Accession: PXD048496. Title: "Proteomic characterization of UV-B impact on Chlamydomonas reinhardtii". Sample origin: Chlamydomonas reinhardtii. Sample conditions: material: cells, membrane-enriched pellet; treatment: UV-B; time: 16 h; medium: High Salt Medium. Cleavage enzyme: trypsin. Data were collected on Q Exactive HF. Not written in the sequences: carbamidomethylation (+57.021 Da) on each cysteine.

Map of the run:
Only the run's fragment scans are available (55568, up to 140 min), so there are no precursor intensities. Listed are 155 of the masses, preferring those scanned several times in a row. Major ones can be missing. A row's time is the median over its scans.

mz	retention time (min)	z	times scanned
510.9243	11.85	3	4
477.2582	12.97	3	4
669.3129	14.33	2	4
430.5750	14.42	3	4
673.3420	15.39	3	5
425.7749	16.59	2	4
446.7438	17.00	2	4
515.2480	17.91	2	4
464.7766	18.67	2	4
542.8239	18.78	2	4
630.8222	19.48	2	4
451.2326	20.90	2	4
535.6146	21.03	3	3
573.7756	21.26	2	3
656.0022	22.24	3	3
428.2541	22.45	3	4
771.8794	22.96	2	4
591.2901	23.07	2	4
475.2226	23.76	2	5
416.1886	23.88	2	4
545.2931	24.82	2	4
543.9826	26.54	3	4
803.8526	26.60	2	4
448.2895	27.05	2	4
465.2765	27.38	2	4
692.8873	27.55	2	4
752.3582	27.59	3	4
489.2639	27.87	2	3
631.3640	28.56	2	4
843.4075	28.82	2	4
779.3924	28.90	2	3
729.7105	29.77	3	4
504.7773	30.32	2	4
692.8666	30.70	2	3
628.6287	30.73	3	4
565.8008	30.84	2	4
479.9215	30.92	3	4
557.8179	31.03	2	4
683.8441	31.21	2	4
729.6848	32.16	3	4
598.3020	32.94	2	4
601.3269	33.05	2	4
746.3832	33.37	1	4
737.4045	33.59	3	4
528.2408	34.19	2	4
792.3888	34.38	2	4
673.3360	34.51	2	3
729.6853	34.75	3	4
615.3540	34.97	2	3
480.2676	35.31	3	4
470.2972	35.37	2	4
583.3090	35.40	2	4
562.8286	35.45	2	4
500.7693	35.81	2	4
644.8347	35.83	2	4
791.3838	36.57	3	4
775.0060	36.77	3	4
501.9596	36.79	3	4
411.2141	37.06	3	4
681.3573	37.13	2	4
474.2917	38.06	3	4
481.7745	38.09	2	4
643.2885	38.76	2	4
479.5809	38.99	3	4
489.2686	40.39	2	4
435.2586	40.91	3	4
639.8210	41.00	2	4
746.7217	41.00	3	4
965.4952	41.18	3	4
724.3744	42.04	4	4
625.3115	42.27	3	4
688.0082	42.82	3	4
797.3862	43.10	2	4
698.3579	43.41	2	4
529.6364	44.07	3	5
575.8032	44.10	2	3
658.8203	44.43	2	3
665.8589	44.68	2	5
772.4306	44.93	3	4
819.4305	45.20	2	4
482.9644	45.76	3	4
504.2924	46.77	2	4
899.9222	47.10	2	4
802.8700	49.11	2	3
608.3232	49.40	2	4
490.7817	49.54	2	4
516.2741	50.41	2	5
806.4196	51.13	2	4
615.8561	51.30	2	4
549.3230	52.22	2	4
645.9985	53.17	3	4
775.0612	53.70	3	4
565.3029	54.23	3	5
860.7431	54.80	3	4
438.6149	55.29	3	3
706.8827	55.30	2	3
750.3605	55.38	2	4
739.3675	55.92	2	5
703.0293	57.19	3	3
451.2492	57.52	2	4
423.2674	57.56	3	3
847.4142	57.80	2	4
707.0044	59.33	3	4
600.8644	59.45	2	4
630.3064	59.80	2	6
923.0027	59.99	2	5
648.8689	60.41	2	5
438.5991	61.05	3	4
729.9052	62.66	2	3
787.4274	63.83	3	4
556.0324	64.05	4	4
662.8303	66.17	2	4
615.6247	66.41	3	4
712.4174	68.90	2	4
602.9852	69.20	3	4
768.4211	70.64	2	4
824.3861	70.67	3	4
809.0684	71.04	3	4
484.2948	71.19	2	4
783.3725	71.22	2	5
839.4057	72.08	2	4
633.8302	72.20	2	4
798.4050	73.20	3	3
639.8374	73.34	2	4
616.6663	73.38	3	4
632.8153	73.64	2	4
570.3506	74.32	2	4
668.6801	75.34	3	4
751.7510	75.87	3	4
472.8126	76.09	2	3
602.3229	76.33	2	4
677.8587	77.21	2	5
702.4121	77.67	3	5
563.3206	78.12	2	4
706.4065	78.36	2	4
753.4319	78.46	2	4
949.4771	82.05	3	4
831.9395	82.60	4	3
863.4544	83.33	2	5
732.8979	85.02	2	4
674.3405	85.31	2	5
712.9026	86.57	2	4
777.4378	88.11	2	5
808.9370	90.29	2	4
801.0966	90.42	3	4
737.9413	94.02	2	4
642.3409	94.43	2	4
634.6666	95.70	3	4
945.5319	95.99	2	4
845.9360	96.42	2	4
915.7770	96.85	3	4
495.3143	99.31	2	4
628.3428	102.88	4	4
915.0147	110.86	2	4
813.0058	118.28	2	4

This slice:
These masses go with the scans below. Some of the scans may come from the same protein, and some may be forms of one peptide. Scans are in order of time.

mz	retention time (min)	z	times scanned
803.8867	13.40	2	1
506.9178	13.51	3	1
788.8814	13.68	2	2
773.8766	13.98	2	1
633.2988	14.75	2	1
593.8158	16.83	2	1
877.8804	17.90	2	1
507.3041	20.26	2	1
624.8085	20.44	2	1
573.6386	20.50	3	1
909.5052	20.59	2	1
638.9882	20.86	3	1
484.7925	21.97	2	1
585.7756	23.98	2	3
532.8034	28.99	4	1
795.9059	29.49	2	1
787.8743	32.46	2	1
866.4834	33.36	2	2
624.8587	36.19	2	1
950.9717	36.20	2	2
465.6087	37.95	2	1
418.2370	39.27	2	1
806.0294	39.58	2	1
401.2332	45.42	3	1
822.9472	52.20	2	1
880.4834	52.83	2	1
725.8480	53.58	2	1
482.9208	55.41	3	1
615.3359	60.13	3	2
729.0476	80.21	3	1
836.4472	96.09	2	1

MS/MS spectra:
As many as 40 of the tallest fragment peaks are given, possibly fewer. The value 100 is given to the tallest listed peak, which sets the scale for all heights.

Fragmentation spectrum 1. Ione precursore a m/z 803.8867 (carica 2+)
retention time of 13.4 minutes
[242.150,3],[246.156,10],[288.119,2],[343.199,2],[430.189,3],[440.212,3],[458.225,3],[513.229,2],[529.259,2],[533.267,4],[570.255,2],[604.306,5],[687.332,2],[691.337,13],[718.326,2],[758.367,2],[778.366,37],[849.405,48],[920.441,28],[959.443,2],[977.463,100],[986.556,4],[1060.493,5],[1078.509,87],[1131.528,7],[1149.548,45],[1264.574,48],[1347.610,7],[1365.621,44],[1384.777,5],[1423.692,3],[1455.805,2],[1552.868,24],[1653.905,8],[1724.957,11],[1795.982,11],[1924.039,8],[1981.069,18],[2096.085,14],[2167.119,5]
Best hit: AAVTDATGAASSAATDAR
Match confidence: highly likely, 95%
Peak annotations:
| m/z | ion |
|---|---|
| 242.15 | b3 |
| 246.16 | y2 |
| 288.12 | int TDA |
| 343.20 | b4 |
| 440.21 | b5-H2O |
| 458.23 | b5 |
| 529.26 | b6 |
| 533.27 | y5 |
| 604.31 | y6 |
| 687.33 | b8 |
| 691.34 | y7 |
| 758.37 | b9 |
| 778.37 | y8 |
| 849.41 | y9 |
| 920.44 | y10 |
| 977.46 | y11 |
| 1060.49 | y12-H2O |
| 1078.51 | y12 |
| 1131.53 | y13-H2O |
| 1149.55 | y13 |
| 1264.57 | y14 |
| 1347.61 | y15-H2O |
| 1365.62 | y15 |

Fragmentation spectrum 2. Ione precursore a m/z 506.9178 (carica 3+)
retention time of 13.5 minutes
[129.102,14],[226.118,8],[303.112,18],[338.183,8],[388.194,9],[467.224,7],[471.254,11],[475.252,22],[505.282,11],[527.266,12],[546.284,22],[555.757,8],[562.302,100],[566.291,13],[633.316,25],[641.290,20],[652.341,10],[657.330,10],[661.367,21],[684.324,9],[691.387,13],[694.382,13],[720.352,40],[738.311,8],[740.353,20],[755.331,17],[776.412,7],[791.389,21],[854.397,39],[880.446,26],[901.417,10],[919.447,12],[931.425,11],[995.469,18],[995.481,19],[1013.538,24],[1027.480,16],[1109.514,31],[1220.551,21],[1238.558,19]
Best hit: AAVADATGAASSAAADAK
Match confidence: highly likely, 90%
Peak annotations:
| m/z | ion |
|---|---|
| 129.10 | y1-H2O |
| 475.25 | y5 |
| 546.28 | y6 |
| 633.32 | y7 |
| 657.33 | b8 |
| 720.35 | y8 |
| 791.39 | y9 |
| 919.45 | y11 |
Probable second peptide in the scan: VDKAGPGDNVGMNIK (3+), giving b5 471.25, y4 505.28, y5 562.30, y6 661.37, b8 740.35, b9 854.40

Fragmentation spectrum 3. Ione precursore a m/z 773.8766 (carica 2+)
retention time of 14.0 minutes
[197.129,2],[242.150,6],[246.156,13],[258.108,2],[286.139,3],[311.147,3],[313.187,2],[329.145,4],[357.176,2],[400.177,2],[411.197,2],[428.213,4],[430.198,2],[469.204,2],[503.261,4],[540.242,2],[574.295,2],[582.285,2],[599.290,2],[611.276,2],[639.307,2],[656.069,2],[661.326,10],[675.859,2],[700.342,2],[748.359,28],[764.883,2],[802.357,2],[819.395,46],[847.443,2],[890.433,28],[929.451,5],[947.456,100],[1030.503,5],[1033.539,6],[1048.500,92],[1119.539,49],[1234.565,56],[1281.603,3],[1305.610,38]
Best hit: AAVADATGAASSAAADAR
Match confidence: almost certain, 99%
Peak annotations:
| m/z | ion |
|---|---|
| 242.15 | b3 |
| 246.16 | y2 |
| 258.11 | int ADA |
| 286.14 | int VAD |
| 313.19 | b4 |
| 329.15 | int AAAD |
| 357.18 | int AVAD |
| 428.21 | b5 |
| 503.26 | y5 |
| 574.30 | y6 |
| 582.29 | b7-H2O |
| 639.31 | b8-H2O |
| 661.33 | y7 |
| 748.36 | y8 |
| 819.40 | y9 |
| 890.43 | y10 |
| 929.45 | y11-H2O |
| 947.46 | y11 |
| 1048.50 | y12 |
| 1119.54 | y13 |
| 1234.57 | y14 |
| 1305.61 | y15 |

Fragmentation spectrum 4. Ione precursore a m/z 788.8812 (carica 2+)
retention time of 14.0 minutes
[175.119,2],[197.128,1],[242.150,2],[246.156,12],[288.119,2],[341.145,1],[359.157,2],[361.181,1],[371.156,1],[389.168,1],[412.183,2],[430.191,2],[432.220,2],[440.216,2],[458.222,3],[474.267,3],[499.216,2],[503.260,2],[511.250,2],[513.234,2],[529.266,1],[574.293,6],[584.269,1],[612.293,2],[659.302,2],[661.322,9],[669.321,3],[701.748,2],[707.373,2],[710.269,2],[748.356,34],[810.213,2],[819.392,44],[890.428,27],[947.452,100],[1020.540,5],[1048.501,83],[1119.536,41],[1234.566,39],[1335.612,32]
Best hit: AAVTDATGAASSAAADAR
Match confidence: almost certain, 99%
Peak annotations:
| m/z | ion |
|---|---|
| 175.12 | y1 |
| 242.15 | b3 |
| 246.16 | y2 |
| 288.12 | int TDA |
| 361.18 | y3 |
| 389.17 | int TDAT |
| 432.22 | y4 |
| 440.22 | b5-H2O |
| 458.22 | b5 |
| 503.26 | y5 |
| 511.25 | b6-H2O |
| 529.27 | b6 |
| 574.29 | y6 |
| 612.29 | b7-H2O |
| 659.30 | y15-H2O++ |
| 661.32 | y7 |
| 669.32 | b8-H2O |
| 748.36 | y8 |
| 819.39 | y9 |
| 890.43 | y10 |
| 947.45 | y11 |
| 1048.50 | y12 |
| 1119.54 | y13 |
| 1234.57 | y14 |
| 1335.61 | y15 |

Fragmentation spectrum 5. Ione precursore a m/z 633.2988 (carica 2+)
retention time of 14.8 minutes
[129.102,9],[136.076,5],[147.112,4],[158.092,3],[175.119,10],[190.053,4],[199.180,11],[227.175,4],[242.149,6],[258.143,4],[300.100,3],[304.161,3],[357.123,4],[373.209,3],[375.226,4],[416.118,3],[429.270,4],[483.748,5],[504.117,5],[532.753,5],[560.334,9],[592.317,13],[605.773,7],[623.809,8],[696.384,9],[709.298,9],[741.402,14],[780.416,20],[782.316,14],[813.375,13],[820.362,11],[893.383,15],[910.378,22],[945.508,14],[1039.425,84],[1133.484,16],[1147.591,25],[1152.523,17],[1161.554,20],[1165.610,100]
Best hit: IIEQGNFCER
Match confidence: almost certain, 99%
Peak annotations:
| m/z | ion |
|---|---|
| 158.09 | y1-NH3 |
| 175.12 | y1 |
| 199.18 | a2 |
| 227.18 | b2 |
| 304.16 | y2 |
| 782.32 | y6 |
| 910.38 | y7 |
| 1039.43 | y8 |

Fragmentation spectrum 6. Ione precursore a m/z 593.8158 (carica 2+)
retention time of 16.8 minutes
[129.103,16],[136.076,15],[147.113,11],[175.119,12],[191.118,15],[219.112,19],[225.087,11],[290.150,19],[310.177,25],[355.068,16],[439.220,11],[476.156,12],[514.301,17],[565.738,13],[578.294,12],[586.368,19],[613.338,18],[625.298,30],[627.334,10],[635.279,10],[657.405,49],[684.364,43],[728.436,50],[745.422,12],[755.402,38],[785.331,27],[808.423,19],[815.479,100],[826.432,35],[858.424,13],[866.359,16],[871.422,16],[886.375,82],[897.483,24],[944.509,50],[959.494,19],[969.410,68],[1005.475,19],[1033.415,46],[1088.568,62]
Best hit: AFAAAAALDTHK
Match confidence: almost certain, 99%
Peak annotations:
| m/z | ion |
|---|---|
| 129.10 | y1-H2O |
| 147.11 | y1 |
| 191.12 | a2 |
| 219.11 | b2 |
| 290.15 | b3 |
| 613.34 | y5 |
| 684.36 | y6 |
| 755.40 | y7 |
| 808.42 | y8-H2O |
| 826.43 | y8 |
| 897.48 | y9 |
Probable second peptide in the scan: GPM(ox)TCWEYK (2+), giving y2 310.18, y3 439.22, y4 625.30, y5 785.33, y6 886.38, y7 1033.42

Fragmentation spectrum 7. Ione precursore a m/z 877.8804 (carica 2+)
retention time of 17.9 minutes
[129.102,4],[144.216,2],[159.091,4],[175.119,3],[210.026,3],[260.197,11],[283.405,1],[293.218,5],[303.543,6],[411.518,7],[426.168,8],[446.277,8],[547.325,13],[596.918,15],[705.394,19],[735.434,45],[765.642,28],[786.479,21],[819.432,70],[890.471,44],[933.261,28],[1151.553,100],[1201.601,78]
Best hit: GGGGGGM(ox)GGGGM(ox)AGGGTTWLK
Match confidence: highly likely, 90%
Peak annotations:
| m/z | ion |
|---|---|
| 129.10 | y1-H2O |
| 159.09 | imm W |
| 260.20 | y2 |
| 446.28 | y3 |
| 547.33 | y4 |
| 705.39 | y6 |
| 819.43 | y8 |
| 890.47 | y9 |
| 1151.55 | y12 |
| 1201.60 | y14-CH4SO |

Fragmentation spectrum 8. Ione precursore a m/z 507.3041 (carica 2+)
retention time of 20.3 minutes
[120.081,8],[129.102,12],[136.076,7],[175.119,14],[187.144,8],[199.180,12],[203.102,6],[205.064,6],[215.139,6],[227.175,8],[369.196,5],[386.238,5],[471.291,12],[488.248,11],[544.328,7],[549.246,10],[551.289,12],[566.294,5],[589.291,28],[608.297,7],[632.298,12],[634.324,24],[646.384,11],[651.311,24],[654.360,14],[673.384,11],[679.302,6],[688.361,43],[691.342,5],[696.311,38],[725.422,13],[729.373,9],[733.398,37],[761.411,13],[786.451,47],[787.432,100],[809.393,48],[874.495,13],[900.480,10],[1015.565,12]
Best hit: LIVVTPESR
Match confidence: almost certain, 99%
Peak annotations:
| m/z | ion |
|---|---|
| 175.12 | y1 |
| 199.18 | a2 |
| 227.18 | b2 |
| 488.25 | y4 |
| 589.29 | y5 |
| 688.36 | y6 |
| 787.43 | y7 |

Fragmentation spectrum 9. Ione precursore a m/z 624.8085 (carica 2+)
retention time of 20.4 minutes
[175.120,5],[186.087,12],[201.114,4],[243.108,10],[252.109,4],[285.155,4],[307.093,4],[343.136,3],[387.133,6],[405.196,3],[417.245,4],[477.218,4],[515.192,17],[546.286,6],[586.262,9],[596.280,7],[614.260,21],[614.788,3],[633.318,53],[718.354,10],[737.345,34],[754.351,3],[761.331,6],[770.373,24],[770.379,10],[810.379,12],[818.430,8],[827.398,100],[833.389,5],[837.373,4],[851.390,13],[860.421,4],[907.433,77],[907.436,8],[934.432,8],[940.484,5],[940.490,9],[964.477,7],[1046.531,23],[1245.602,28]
Best hit: NAGVPCEQVFK
Match confidence: highly likely, 90%
Peak annotations:
| m/z | ion |
|---|---|
| 186.09 | b2 |
| 243.11 | b3 |
| 387.13 | int PCE |
| 515.19 | int PCEQ |
| 614.26 | int PCEQV |
| 633.32 | y5-NH3 |
| 761.33 | int PCEQVF |
| 810.38 | y6 |
| 907.43 | y7 |
Probable second peptide in the scan: GNLLNPGADSYK (2+), giving b3 285.16, y7 737.35, y8 851.39, y9 964.48

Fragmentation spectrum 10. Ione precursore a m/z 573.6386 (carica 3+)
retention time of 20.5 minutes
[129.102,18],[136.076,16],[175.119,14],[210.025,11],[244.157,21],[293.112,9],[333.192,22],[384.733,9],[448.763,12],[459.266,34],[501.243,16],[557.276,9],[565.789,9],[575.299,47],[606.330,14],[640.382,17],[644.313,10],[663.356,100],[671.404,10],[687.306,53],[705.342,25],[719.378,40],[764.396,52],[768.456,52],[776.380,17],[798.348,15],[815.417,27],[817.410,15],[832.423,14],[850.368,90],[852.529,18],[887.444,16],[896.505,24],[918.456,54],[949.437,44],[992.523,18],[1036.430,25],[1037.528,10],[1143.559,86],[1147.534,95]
Best hit: KTPVVVGNCTGFAVNR
Match confidence: highly likely, 90%
Peak annotations:
| m/z | ion |
|---|---|
| 175.12 | y1 |
| 459.27 | y4 |
| 606.33 | y5 |
| 663.36 | y6 |
| 764.40 | y7 |

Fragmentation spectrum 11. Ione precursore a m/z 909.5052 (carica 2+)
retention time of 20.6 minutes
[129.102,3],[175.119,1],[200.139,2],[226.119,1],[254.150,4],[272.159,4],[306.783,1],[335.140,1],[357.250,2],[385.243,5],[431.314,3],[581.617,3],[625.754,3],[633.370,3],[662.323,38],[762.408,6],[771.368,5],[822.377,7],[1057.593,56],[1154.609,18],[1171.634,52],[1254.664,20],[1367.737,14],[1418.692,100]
Best hit: LSALIM(ox)NPVVESDKKR isolated at M+2
Match confidence: almost certain, 99%
Peak annotations:
| m/z | ion |
|---|---|
| 175.12 | y1 |
| 254.15 | b3-H2O |
| 272.16 | b3 |
| 357.25 | a4 |
| 385.24 | b4 |
| 431.31 | y3 |
| 633.37 | y5 |
| 762.41 | y6 |
| 1057.59 | y9 |
| 1154.61 | y10-NH3 |
| 1171.63 | y10 |

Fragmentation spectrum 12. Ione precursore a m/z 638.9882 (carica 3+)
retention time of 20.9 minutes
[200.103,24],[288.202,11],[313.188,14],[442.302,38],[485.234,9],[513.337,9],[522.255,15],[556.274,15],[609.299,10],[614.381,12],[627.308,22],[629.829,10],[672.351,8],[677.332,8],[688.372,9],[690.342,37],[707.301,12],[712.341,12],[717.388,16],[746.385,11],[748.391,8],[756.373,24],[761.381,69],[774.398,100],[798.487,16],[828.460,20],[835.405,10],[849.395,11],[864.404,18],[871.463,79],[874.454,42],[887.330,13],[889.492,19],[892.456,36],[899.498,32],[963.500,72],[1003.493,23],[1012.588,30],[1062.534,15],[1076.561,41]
Best hit: (ac)-AAATGAAAAAGSQLASAQEAGK
Match confidence: less likely, 30%
Peak annotations:
| m/z | ion |
|---|---|
| 200.10 | int GAA |
| 313.19 | int QLA |
| 485.23 | b6 |
| 556.27 | b7 |
| 609.30 | y13++ |
| 627.31 | b8 |
| 690.34 | y7 |
| 761.38 | y8 |
| 874.45 | y9 |
| 892.46 | y21-H2O++ |

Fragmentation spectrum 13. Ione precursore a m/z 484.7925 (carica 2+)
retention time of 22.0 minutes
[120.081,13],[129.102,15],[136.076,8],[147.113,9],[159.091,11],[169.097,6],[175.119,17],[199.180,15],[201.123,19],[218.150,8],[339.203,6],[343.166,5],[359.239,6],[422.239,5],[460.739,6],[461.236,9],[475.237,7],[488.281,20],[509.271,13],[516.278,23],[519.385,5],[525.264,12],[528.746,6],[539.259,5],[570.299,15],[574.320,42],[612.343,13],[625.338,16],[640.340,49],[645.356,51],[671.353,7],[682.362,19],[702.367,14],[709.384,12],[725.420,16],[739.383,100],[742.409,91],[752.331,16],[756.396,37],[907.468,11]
Best hit: LIPALNEAK
Match confidence: almost certain, 99%
Peak annotations:
| m/z | ion |
|---|---|
| 129.10 | y1-H2O |
| 147.11 | y1 |
| 199.18 | a2 |
| 201.12 | y2-NH3 |
| 218.15 | y2 |
| 461.24 | y4 |
| 525.26 | int PALNE |
| 574.32 | y5 |
| 645.36 | y6 |
| 742.41 | y7 |

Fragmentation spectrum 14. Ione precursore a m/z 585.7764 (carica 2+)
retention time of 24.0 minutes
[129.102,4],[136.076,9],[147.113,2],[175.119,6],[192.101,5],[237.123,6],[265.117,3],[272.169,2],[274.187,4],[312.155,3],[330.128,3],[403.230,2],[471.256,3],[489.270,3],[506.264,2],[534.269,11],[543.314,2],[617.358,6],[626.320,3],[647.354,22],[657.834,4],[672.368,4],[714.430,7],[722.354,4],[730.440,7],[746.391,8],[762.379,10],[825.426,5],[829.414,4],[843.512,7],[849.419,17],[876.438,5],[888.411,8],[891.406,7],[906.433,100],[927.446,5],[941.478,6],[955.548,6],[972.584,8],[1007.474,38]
Best hit: YTGSDLMEVR
Match confidence: almost certain, 99%
Peak annotations:
| m/z | ion |
|---|---|
| 136.08 | imm Y |
| 175.12 | y1 |
| 237.12 | a2 |
| 265.12 | b2 |
| 274.19 | y2 |
| 403.23 | y3 |
| 534.27 | y4 |
| 647.35 | y5 |
| 762.38 | y6 |
| 849.42 | y7 |
| 906.43 | y8 |
| 1007.47 | y9 |

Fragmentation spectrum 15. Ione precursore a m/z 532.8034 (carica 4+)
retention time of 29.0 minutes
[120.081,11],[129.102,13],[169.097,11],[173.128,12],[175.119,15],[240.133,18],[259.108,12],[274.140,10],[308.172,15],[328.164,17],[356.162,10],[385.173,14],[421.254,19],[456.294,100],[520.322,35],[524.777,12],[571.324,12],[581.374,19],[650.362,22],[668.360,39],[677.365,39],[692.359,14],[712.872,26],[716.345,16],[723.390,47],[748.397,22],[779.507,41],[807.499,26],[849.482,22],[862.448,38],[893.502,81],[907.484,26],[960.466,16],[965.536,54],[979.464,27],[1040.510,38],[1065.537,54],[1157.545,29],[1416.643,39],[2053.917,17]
Best hit: AHVIVIAATNRPNSIDPALR
Match confidence: highly likely, 90%
Peak annotations:
| m/z | ion |
|---|---|
| 175.12 | y1 |
| 308.17 | b3 |
| 421.25 | b4 |
| 456.29 | y4 |
| 520.32 | b5 |
| 571.32 | y5 |
| 668.36 | y12-H2O++ |
| 677.37 | y12++ |
| 712.87 | y13++ |
| 748.40 | y14++ |

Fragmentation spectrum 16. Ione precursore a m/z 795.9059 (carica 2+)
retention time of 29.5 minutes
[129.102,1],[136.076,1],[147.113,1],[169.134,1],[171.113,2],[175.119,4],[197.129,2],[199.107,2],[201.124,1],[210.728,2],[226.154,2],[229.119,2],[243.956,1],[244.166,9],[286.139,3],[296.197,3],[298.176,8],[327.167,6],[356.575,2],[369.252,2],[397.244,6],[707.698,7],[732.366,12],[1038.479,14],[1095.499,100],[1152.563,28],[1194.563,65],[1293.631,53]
Best hit: TPVVVGNCTGFAVNR
Match confidence: highly likely, 90%
Peak annotations:
| m/z | ion |
|---|---|
| 169.13 | int PV-CO |
| 171.11 | a2 |
| 175.12 | y1 |
| 197.13 | int PV |
| 199.11 | b2 |
| 296.20 | int PVV |
| 298.18 | b3 |
| 369.25 | a4 |
| 397.24 | b4 |
| 1038.48 | y9 |
| 1095.50 | y10 |
| 1194.56 | y11 |
| 1293.63 | y12 |

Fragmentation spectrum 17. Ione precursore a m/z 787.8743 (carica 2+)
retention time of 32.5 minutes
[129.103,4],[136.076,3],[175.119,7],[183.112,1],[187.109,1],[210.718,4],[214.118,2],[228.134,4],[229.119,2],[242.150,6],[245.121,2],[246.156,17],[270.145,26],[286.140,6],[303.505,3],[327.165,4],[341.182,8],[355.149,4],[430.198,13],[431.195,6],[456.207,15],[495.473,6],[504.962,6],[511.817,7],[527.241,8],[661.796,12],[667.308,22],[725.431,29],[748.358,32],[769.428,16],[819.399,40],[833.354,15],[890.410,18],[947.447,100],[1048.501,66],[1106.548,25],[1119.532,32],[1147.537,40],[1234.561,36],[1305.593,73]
Compared with scan 3, this peptide measures about 28.00 Da heavier. The peaks in common include that scan's y2, y8, y9, y11, y12, y13, y14 and y15. Shifted by that mass: that scan's b3 to 270.15, b4 to 341.18, b5 to 456.21.
Best hit: (fo)-AAVADATGAASSAAADAR
Match confidence: more likely than not, 80%
Peak annotations:
| m/z | ion |
|---|---|
| 175.12 | y1 |
| 214.12 | int AAA |
| 242.15 | a3 |
| 246.16 | y2 |
| 270.15 | b3 |
| 286.14 | int VAD |
| 341.18 | b4 |
| 456.21 | b5 |
| 527.24 | b6 |
| 667.31 | b8-H2O |
| 748.36 | y8 |
| 819.40 | y9 |
| 947.45 | y11 |
| 1048.50 | y12 |
| 1119.53 | y13 |
| 1234.56 | y14 |
| 1305.59 | y15 |

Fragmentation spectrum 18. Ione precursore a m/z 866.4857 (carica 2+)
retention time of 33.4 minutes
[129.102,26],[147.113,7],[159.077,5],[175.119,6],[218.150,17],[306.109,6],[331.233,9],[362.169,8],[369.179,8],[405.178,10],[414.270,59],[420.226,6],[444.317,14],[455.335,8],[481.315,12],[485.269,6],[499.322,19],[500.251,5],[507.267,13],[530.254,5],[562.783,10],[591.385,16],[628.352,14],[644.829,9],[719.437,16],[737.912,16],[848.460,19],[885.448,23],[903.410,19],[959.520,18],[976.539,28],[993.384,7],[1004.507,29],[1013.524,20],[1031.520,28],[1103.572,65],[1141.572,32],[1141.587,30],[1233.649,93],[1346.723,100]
Best hit: SAVKLEQEQQFLIAK
Match confidence: almost certain, 99%
Peak annotations:
| m/z | ion |
|---|---|
| 129.10 | y1-H2O |
| 147.11 | y1 |
| 159.08 | b2 |
| 218.15 | y2 |
| 331.23 | y3 |
| 444.32 | y4 |
| 481.32 | b5-H2O |
| 499.32 | b5 |
| 507.27 | b9++ |
| 562.78 | b10-NH3++ |
| 591.39 | y5 |
| 644.83 | b11++ |
| 719.44 | y6 |
| 737.91 | y12++ |
| 959.52 | y8-NH3 |
| 976.54 | y8 |
| 1013.52 | b9 |
| 1141.59 | b10 |
| 1233.65 | y10 |
| 1346.72 | y11 |

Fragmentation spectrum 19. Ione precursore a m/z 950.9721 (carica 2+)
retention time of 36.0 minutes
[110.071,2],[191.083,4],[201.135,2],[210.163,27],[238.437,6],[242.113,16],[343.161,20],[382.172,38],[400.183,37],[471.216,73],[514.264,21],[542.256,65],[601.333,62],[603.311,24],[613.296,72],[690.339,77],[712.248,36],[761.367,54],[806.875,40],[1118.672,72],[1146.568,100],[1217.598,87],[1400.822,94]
Best hit: (fo)-AAATGAAAAAGSQLASAQEAGK
Match confidence: highly likely, 90%
Peak annotations:
| m/z | ion |
|---|---|
| 242.11 | b3 |
| 343.16 | b4 |
| 382.17 | b5-H2O |
| 400.18 | b5 |
| 471.22 | b6 |
| 514.26 | y5-H2O |
| 542.26 | b7 |
| 603.31 | y6 |
| 613.30 | b8 |
| 690.34 | y7 |
| 761.37 | y8 |
| 1146.57 | y12 |
| 1217.60 | y13 |

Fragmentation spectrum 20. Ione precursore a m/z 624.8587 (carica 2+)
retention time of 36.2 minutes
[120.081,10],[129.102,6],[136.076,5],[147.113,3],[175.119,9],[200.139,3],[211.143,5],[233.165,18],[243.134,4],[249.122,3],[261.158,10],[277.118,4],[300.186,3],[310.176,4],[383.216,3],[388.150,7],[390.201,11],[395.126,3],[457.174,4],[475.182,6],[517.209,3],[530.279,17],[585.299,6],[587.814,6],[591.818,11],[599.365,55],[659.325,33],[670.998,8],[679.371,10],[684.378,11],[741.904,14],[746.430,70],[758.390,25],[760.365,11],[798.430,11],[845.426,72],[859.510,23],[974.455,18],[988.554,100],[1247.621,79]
Best hit: FIEIFPAQKR
Match confidence: almost certain, 99%
Peak annotations:
| m/z | ion |
|---|---|
| 120.08 | imm F |
| 175.12 | y1 |
| 233.17 | a2 |
| 243.13 | int IE |
| 261.16 | b2 |
| 300.19 | y5++ |
| 390.20 | b3 |
| 599.37 | y5 |
| 746.43 | y6 |
| 859.51 | y7 |
| 988.55 | y8 |

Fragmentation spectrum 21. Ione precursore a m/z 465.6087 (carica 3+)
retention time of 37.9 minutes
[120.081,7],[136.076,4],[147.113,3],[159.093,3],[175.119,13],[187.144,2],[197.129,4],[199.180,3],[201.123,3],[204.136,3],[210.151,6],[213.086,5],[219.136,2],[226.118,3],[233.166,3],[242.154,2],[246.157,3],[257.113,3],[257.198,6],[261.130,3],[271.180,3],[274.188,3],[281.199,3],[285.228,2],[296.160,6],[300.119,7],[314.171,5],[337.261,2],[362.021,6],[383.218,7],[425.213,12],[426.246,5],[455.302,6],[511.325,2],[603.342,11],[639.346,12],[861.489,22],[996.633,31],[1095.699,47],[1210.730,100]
Best hit: SPDVSAIRPLLAR
Match confidence: almost certain, 99%
Peak annotations:
| m/z | ion |
|---|---|
| 175.12 | y1 |
| 213.09 | int PD |
| 246.16 | y2 |
| 300.12 | b3 |
| 455.30 | y8++ |
| 996.63 | y9 |
| 1095.70 | y10 |
| 1210.73 | y11 |

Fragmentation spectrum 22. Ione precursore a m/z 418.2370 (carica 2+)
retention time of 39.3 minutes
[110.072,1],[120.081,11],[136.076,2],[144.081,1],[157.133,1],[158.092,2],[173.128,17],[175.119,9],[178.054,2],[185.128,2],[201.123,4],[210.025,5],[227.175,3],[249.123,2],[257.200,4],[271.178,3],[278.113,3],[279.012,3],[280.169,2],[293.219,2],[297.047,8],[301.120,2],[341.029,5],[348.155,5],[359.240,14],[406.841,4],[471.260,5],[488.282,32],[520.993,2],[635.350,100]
Best hit: SLFEALR
Match confidence: almost certain, 98%
Peak annotations:
| m/z | ion |
|---|---|
| 120.08 | imm F |
| 157.13 | int AL-CO |
| 158.09 | y1-NH3 |
| 173.13 | a2 |
| 175.12 | y1 |
| 185.13 | int AL |
| 201.12 | b2 |
| 271.18 | y2-NH3 |
| 348.16 | int FEA |
| 359.24 | y3 |
| 471.26 | y4-NH3 |
| 488.28 | y4 |
| 635.35 | y5 |

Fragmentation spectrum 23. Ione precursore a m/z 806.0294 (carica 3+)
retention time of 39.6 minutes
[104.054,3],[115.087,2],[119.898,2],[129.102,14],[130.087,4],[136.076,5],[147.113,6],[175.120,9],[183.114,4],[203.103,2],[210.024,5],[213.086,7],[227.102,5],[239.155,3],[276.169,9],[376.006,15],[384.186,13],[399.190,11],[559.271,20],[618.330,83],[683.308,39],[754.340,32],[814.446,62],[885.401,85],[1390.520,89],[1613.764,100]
Best hit: RAENPDAMMEDEPDPVPCITK isolated at M+1
Match confidence: highly likely, 90%
Peak annotations:
| m/z | ion |
|---|---|
| 104.05 | imm M |
| 129.10 | y1-H2O |
| 130.09 | y1-NH3 |
| 147.11 | y1 |
| 213.09 | int PD |
| 227.10 | int EP |
| 618.33 | y5 |
| 683.31 | b6 |
| 754.34 | b7 |
| 814.45 | y7 |
| 885.40 | b8 |

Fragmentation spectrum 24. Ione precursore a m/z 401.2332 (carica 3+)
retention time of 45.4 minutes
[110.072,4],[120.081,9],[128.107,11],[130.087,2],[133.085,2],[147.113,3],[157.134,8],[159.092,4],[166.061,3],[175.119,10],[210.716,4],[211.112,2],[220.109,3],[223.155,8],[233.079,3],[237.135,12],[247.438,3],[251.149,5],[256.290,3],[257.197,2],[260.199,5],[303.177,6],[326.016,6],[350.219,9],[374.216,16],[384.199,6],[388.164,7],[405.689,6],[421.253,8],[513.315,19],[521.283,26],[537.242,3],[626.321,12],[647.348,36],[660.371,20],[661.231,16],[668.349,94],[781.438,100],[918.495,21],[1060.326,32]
Best hit: ALVHIFFAQR
Match confidence: almost certain, 99%
Peak annotations:
| m/z | ion |
|---|---|
| 110.07 | imm H |
| 120.08 | imm F |
| 157.13 | a2 |
| 175.12 | y1 |
| 223.16 | int HI-CO |
| 237.14 | int VH |
| 251.15 | int HI |
| 303.18 | y2 |
| 350.22 | int LVH |
| 374.22 | y3 |
| 421.25 | b4 |
| 521.28 | y4 |
| 668.35 | y5 |
| 781.44 | y6 |
| 918.50 | y7 |

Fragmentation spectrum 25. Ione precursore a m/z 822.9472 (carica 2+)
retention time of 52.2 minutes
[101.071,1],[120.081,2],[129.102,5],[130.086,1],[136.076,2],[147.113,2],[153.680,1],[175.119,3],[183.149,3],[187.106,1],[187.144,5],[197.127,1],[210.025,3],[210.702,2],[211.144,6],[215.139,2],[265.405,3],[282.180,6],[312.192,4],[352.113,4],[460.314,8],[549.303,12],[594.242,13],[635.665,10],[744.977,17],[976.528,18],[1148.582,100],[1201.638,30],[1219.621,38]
Best hit: KSPIAPDVDFDTLVK
Match confidence: highly likely, 90%
Peak annotations:
| m/z | ion |
|---|---|
| 120.08 | imm F |
| 129.10 | y1-H2O |
| 130.09 | y1-NH3 |
| 147.11 | y1 |
| 183.15 | int PI-CO |
| 187.14 | int TL-CO |
| 197.13 | int TL-H2O |
| 211.14 | int PI |
| 215.14 | int TL |
| 282.18 | int PIA |
| 460.31 | y4 |
| 1148.58 | y10 |
| 1219.62 | y11 |

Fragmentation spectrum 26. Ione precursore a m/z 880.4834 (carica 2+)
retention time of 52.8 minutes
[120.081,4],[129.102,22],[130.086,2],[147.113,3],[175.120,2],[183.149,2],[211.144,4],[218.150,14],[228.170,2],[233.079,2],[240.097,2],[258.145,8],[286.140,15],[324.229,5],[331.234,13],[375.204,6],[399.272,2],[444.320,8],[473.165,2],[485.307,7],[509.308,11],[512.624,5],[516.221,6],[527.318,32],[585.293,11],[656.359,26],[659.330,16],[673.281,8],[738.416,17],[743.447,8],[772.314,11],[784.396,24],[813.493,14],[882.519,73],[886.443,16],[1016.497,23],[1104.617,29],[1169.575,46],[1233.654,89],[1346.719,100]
Relative to scan 18, this peptide measures about 28.00 Da heavier. Recurring here: scan 18's y1, y2, y3, y4, y10 and y11. Moved by the same mass: scan 18's b5 to 527.32, b10 to 1169.58.
Best hit: (fo)-SAVKLEQEQQFLIAK
Match confidence: highly likely, 85%
Peak annotations:
| m/z | ion |
|---|---|
| 120.08 | imm F |
| 129.10 | y1-H2O |
| 130.09 | y1-NH3 |
| 147.11 | y1 |
| 218.15 | y2 |
| 228.17 | int VK |
| 258.15 | a3 |
| 286.14 | b3 |
| 331.23 | y3 |
| 444.32 | y4 |
| 509.31 | b5-H2O |
| 527.32 | b5 |
| 585.29 | b10++ |
| 656.36 | b6 |
| 1104.62 | y9 |
| 1169.58 | b10 |
| 1233.65 | y10 |
| 1346.72 | y11 |

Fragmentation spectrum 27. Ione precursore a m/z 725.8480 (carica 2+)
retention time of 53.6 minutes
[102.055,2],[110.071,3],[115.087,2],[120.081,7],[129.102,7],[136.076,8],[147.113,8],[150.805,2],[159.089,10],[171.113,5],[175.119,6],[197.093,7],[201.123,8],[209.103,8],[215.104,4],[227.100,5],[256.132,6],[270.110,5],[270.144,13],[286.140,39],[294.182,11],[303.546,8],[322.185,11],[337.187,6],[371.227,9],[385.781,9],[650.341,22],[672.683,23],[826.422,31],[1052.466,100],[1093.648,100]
Best hit: LGDISAEDMSWVK
Match confidence: highly likely, 90%
Peak annotations:
| m/z | ion |
|---|---|
| 102.06 | imm E |
| 129.10 | y1-H2O |
| 147.11 | y1 |
| 171.11 | b2 |
| 286.14 | b3 |
| 1052.47 | y9 |

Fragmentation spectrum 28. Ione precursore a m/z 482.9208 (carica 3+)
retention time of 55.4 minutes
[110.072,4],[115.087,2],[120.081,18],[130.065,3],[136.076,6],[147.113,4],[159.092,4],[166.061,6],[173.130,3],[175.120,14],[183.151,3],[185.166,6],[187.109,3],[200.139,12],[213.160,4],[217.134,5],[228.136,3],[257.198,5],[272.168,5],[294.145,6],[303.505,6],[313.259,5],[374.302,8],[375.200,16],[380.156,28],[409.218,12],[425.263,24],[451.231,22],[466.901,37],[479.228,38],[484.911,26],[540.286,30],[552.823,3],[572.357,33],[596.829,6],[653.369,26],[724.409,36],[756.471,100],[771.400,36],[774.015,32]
Best hit: (fo)-HVDVPFAIDHLR
Match confidence: highly likely, 90%
Peak annotations:
| m/z | ion |
|---|---|
| 110.07 | imm H |
| 120.08 | imm F |
| 166.06 | b1 |
| 175.12 | y1 |
| 380.16 | b3 |
| 425.26 | y3 |
| 451.23 | a4 |
| 479.23 | b4 |
| 540.29 | y4 |
| 653.37 | y5 |
| 724.41 | y6 |

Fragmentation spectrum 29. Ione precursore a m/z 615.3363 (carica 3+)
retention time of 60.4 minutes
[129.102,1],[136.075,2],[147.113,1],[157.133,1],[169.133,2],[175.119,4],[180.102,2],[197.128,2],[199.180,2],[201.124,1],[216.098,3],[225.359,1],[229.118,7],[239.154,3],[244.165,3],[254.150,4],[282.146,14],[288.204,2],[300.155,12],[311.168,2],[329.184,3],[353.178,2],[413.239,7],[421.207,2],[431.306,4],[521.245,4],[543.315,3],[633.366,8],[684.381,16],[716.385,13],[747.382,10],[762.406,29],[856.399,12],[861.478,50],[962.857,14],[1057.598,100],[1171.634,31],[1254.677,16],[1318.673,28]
Best hit: (fo)-LSALIM(ox)NPVVESDKKR
Match confidence: highly likely, 85%
Peak annotations:
| m/z | ion |
|---|---|
| 169.13 | int PV-CO |
| 175.12 | y1 |
| 197.13 | int PV |
| 201.12 | a2 |
| 229.12 | b2 |
| 282.15 | b3-H2O |
| 300.16 | b3 |
| 413.24 | b4 |
| 431.31 | y3 |
| 633.37 | y5 |
| 684.38 | y12-CH4SO++ |
| 716.39 | y12++ |
| 762.41 | y6 |
| 861.48 | y7 |
| 1057.60 | y9 |
| 1171.63 | y10 |
| 1254.68 | y11-CH4SO |
| 1318.67 | y11 |

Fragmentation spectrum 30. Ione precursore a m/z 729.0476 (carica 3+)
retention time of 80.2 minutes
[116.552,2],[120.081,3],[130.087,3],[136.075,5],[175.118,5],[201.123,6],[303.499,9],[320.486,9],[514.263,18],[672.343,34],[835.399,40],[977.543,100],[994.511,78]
Best hit: EVGLPDGVLNVVTGYGPTAGNR
Match confidence: about even, 60%
Peak annotations:
| m/z | ion |
|---|---|
| 136.08 | imm Y |
| 175.12 | y1 |
| 201.12 | a2 |
| 672.34 | y7 |
| 835.40 | y8 |
| 994.51 | b10 |

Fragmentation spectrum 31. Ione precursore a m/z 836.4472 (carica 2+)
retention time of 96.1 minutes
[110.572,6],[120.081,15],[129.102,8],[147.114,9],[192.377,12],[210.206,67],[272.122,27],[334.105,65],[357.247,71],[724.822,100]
Best hit: ADM(ox)VIEAVIEDIPLK
Match confidence: about even, 60%
Peak annotations:
| m/z | ion |
|---|---|
| 129.10 | y1-H2O |
| 147.11 | y1 |
| 334.11 | b3 |
| 357.25 | y3 |

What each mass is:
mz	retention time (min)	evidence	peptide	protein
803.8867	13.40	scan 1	AAVTDATGAASSAATDAR	Uncharacterized protein (A0A2K3DMT2)
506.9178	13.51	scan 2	AAVADATGAASSAAADAK	Uncharacterized protein (A0A2K3DMT2)
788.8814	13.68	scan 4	AAVTDATGAASSAAADAR	Uncharacterized protein (A0A2K3DMT2)
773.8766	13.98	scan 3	AAVADATGAASSAAADAR	Uncharacterized protein (A0A2K3DMT2)
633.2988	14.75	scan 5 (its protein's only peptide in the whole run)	IIEQGNFCER	Uncharacterized protein (A0A2K3DV42) (rests on one peptide)
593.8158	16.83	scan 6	AFAAAAALDTHK	Uncharacterized protein (A0A2K3CS97)
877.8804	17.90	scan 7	GGGGGGM(ox)GGGGM(ox)AGGGTTWLK	RRM domain-containing protein (A8JE98)
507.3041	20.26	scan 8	LIVVTPESR	CBS domain-containing protein (A0A2K3D1M9)
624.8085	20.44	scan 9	NAGVPCEQVFK	Carbamoyl phosphate synthase arginine-specific large chain, chloroplastic (A0A2K3DGA4)
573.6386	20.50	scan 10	KTPVVVGNCTGFAVNR	Uncharacterized protein (A0A2K3CS97)
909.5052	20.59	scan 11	LSALIM(ox)NPVVESDKKR isolated at M+2	ATPD
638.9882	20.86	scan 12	(ac)-AAATGAAAAAGSQLASAQEAGK (only a guess)	Uncharacterized protein (A0A2K3DMT2), if the peptide is right
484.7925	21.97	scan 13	LIPALNEAK	Uncharacterized protein (A0A2K3CS97)
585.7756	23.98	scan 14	YTGSDLMEVR	Carbamoyl phosphate synthase arginine-specific large chain, chloroplastic (A0A2K3DGA4)
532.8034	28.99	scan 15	AHVIVIAATNRPNSIDPALR	Uncharacterized protein (A8HW56)
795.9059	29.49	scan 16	TPVVVGNCTGFAVNR	Uncharacterized protein (A0A2K3CS97)
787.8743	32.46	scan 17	(fo)-AAVADATGAASSAAADAR (uncertain)	Uncharacterized protein (A0A2K3DMT2), if the peptide is right
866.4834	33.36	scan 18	SAVKLEQEQQFLIAK	ATPD
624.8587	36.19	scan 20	FIEIFPAQKR	RRM domain-containing protein (A8JE98)
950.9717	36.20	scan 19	(fo)-AAATGAAAAAGSQLASAQEAGK	Uncharacterized protein (A0A2K3DMT2)
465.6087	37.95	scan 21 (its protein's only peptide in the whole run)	SPDVSAIRPLLAR	Uncharacterized protein (A8HZ83) (rests on one peptide)
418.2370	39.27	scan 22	SLFEALR	Uncharacterized protein (A0A2K3CS97)
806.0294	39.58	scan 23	RAENPDAMMEDEPDPVPCITK isolated at M+1	Uncharacterized protein (A8HW56)
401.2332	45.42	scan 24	ALVHIFFAQR	Uncharacterized protein (A0A2K3CS97)
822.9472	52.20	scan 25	KSPIAPDVDFDTLVK	Uncharacterized protein (A8HW56)
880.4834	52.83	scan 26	(fo)-SAVKLEQEQQFLIAK	ATPD
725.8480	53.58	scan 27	LGDISAEDMSWVK	Carbamoyl phosphate synthase arginine-specific large chain, chloroplastic (A0A2K3DGA4)
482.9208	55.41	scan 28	(fo)-HVDVPFAIDHLR	Aldehyde dehydrogenase domain-containing protein (A0A2K3D399)
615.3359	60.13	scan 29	(fo)-LSALIM(ox)NPVVESDKKR	ATPD
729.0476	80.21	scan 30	EVGLPDGVLNVVTGYGPTAGNR (uncertain)	Aldehyde dehydrogenase domain-containing protein (A0A2K3D399), if the peptide is right
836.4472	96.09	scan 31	ADM(ox)VIEAVIEDIPLK (uncertain)	Uncharacterized protein (A0A2K3CS97), if the peptide is right

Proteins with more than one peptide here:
- Scans 1, 2, 3, 4 and 19: 5 peptides of Uncharacterized protein (CHLRE_06g263250v5, A0A2K3DMT2). These scans cover residues 156-195, 218-235, 258-275 and 698-715 of its 3721 residues. Scans 12 and 17 may belong here too.
- Scans 6, 10, 13, 16, 22 and 24: 6 peptides of Uncharacterized protein (CHLRE_16g695050v5, A0A2K3CS97). These scans cover residues 36-42, 270-291, 487-502 and 570-578 of its 734 residues. Scan 31 may belong here too.
- Scans 7 and 20: 2 peptides of RRM domain-containing protein (CHLRE_17g741850v5, A8JE98). These scans cover residues 93-102 and 181-201 of its 295 residues.
- Scans 9, 14 and 27: 3 peptides of Carbamoyl phosphate synthase arginine-specific large chain, chloroplastic (CHLRE_08g358580v5, A0A2K3DGA4). These scans cover residues 560-572, 584-593 and 1075-1085 of its 1177 residues.
- Scans 11, 18, 26 and 29: 2 peptides of ATP synthase delta chain, chloroplastic (ATPD, Q42687). These scans cover residues 76-91 and 147-161 of its 219 residues.
- Scans 15, 23 and 25: 3 peptides of Uncharacterized protein (CHLRE_06g269950v5, A8HW56). These scans cover residues 346-365, 670-684 and 720-740 of its 817 residues.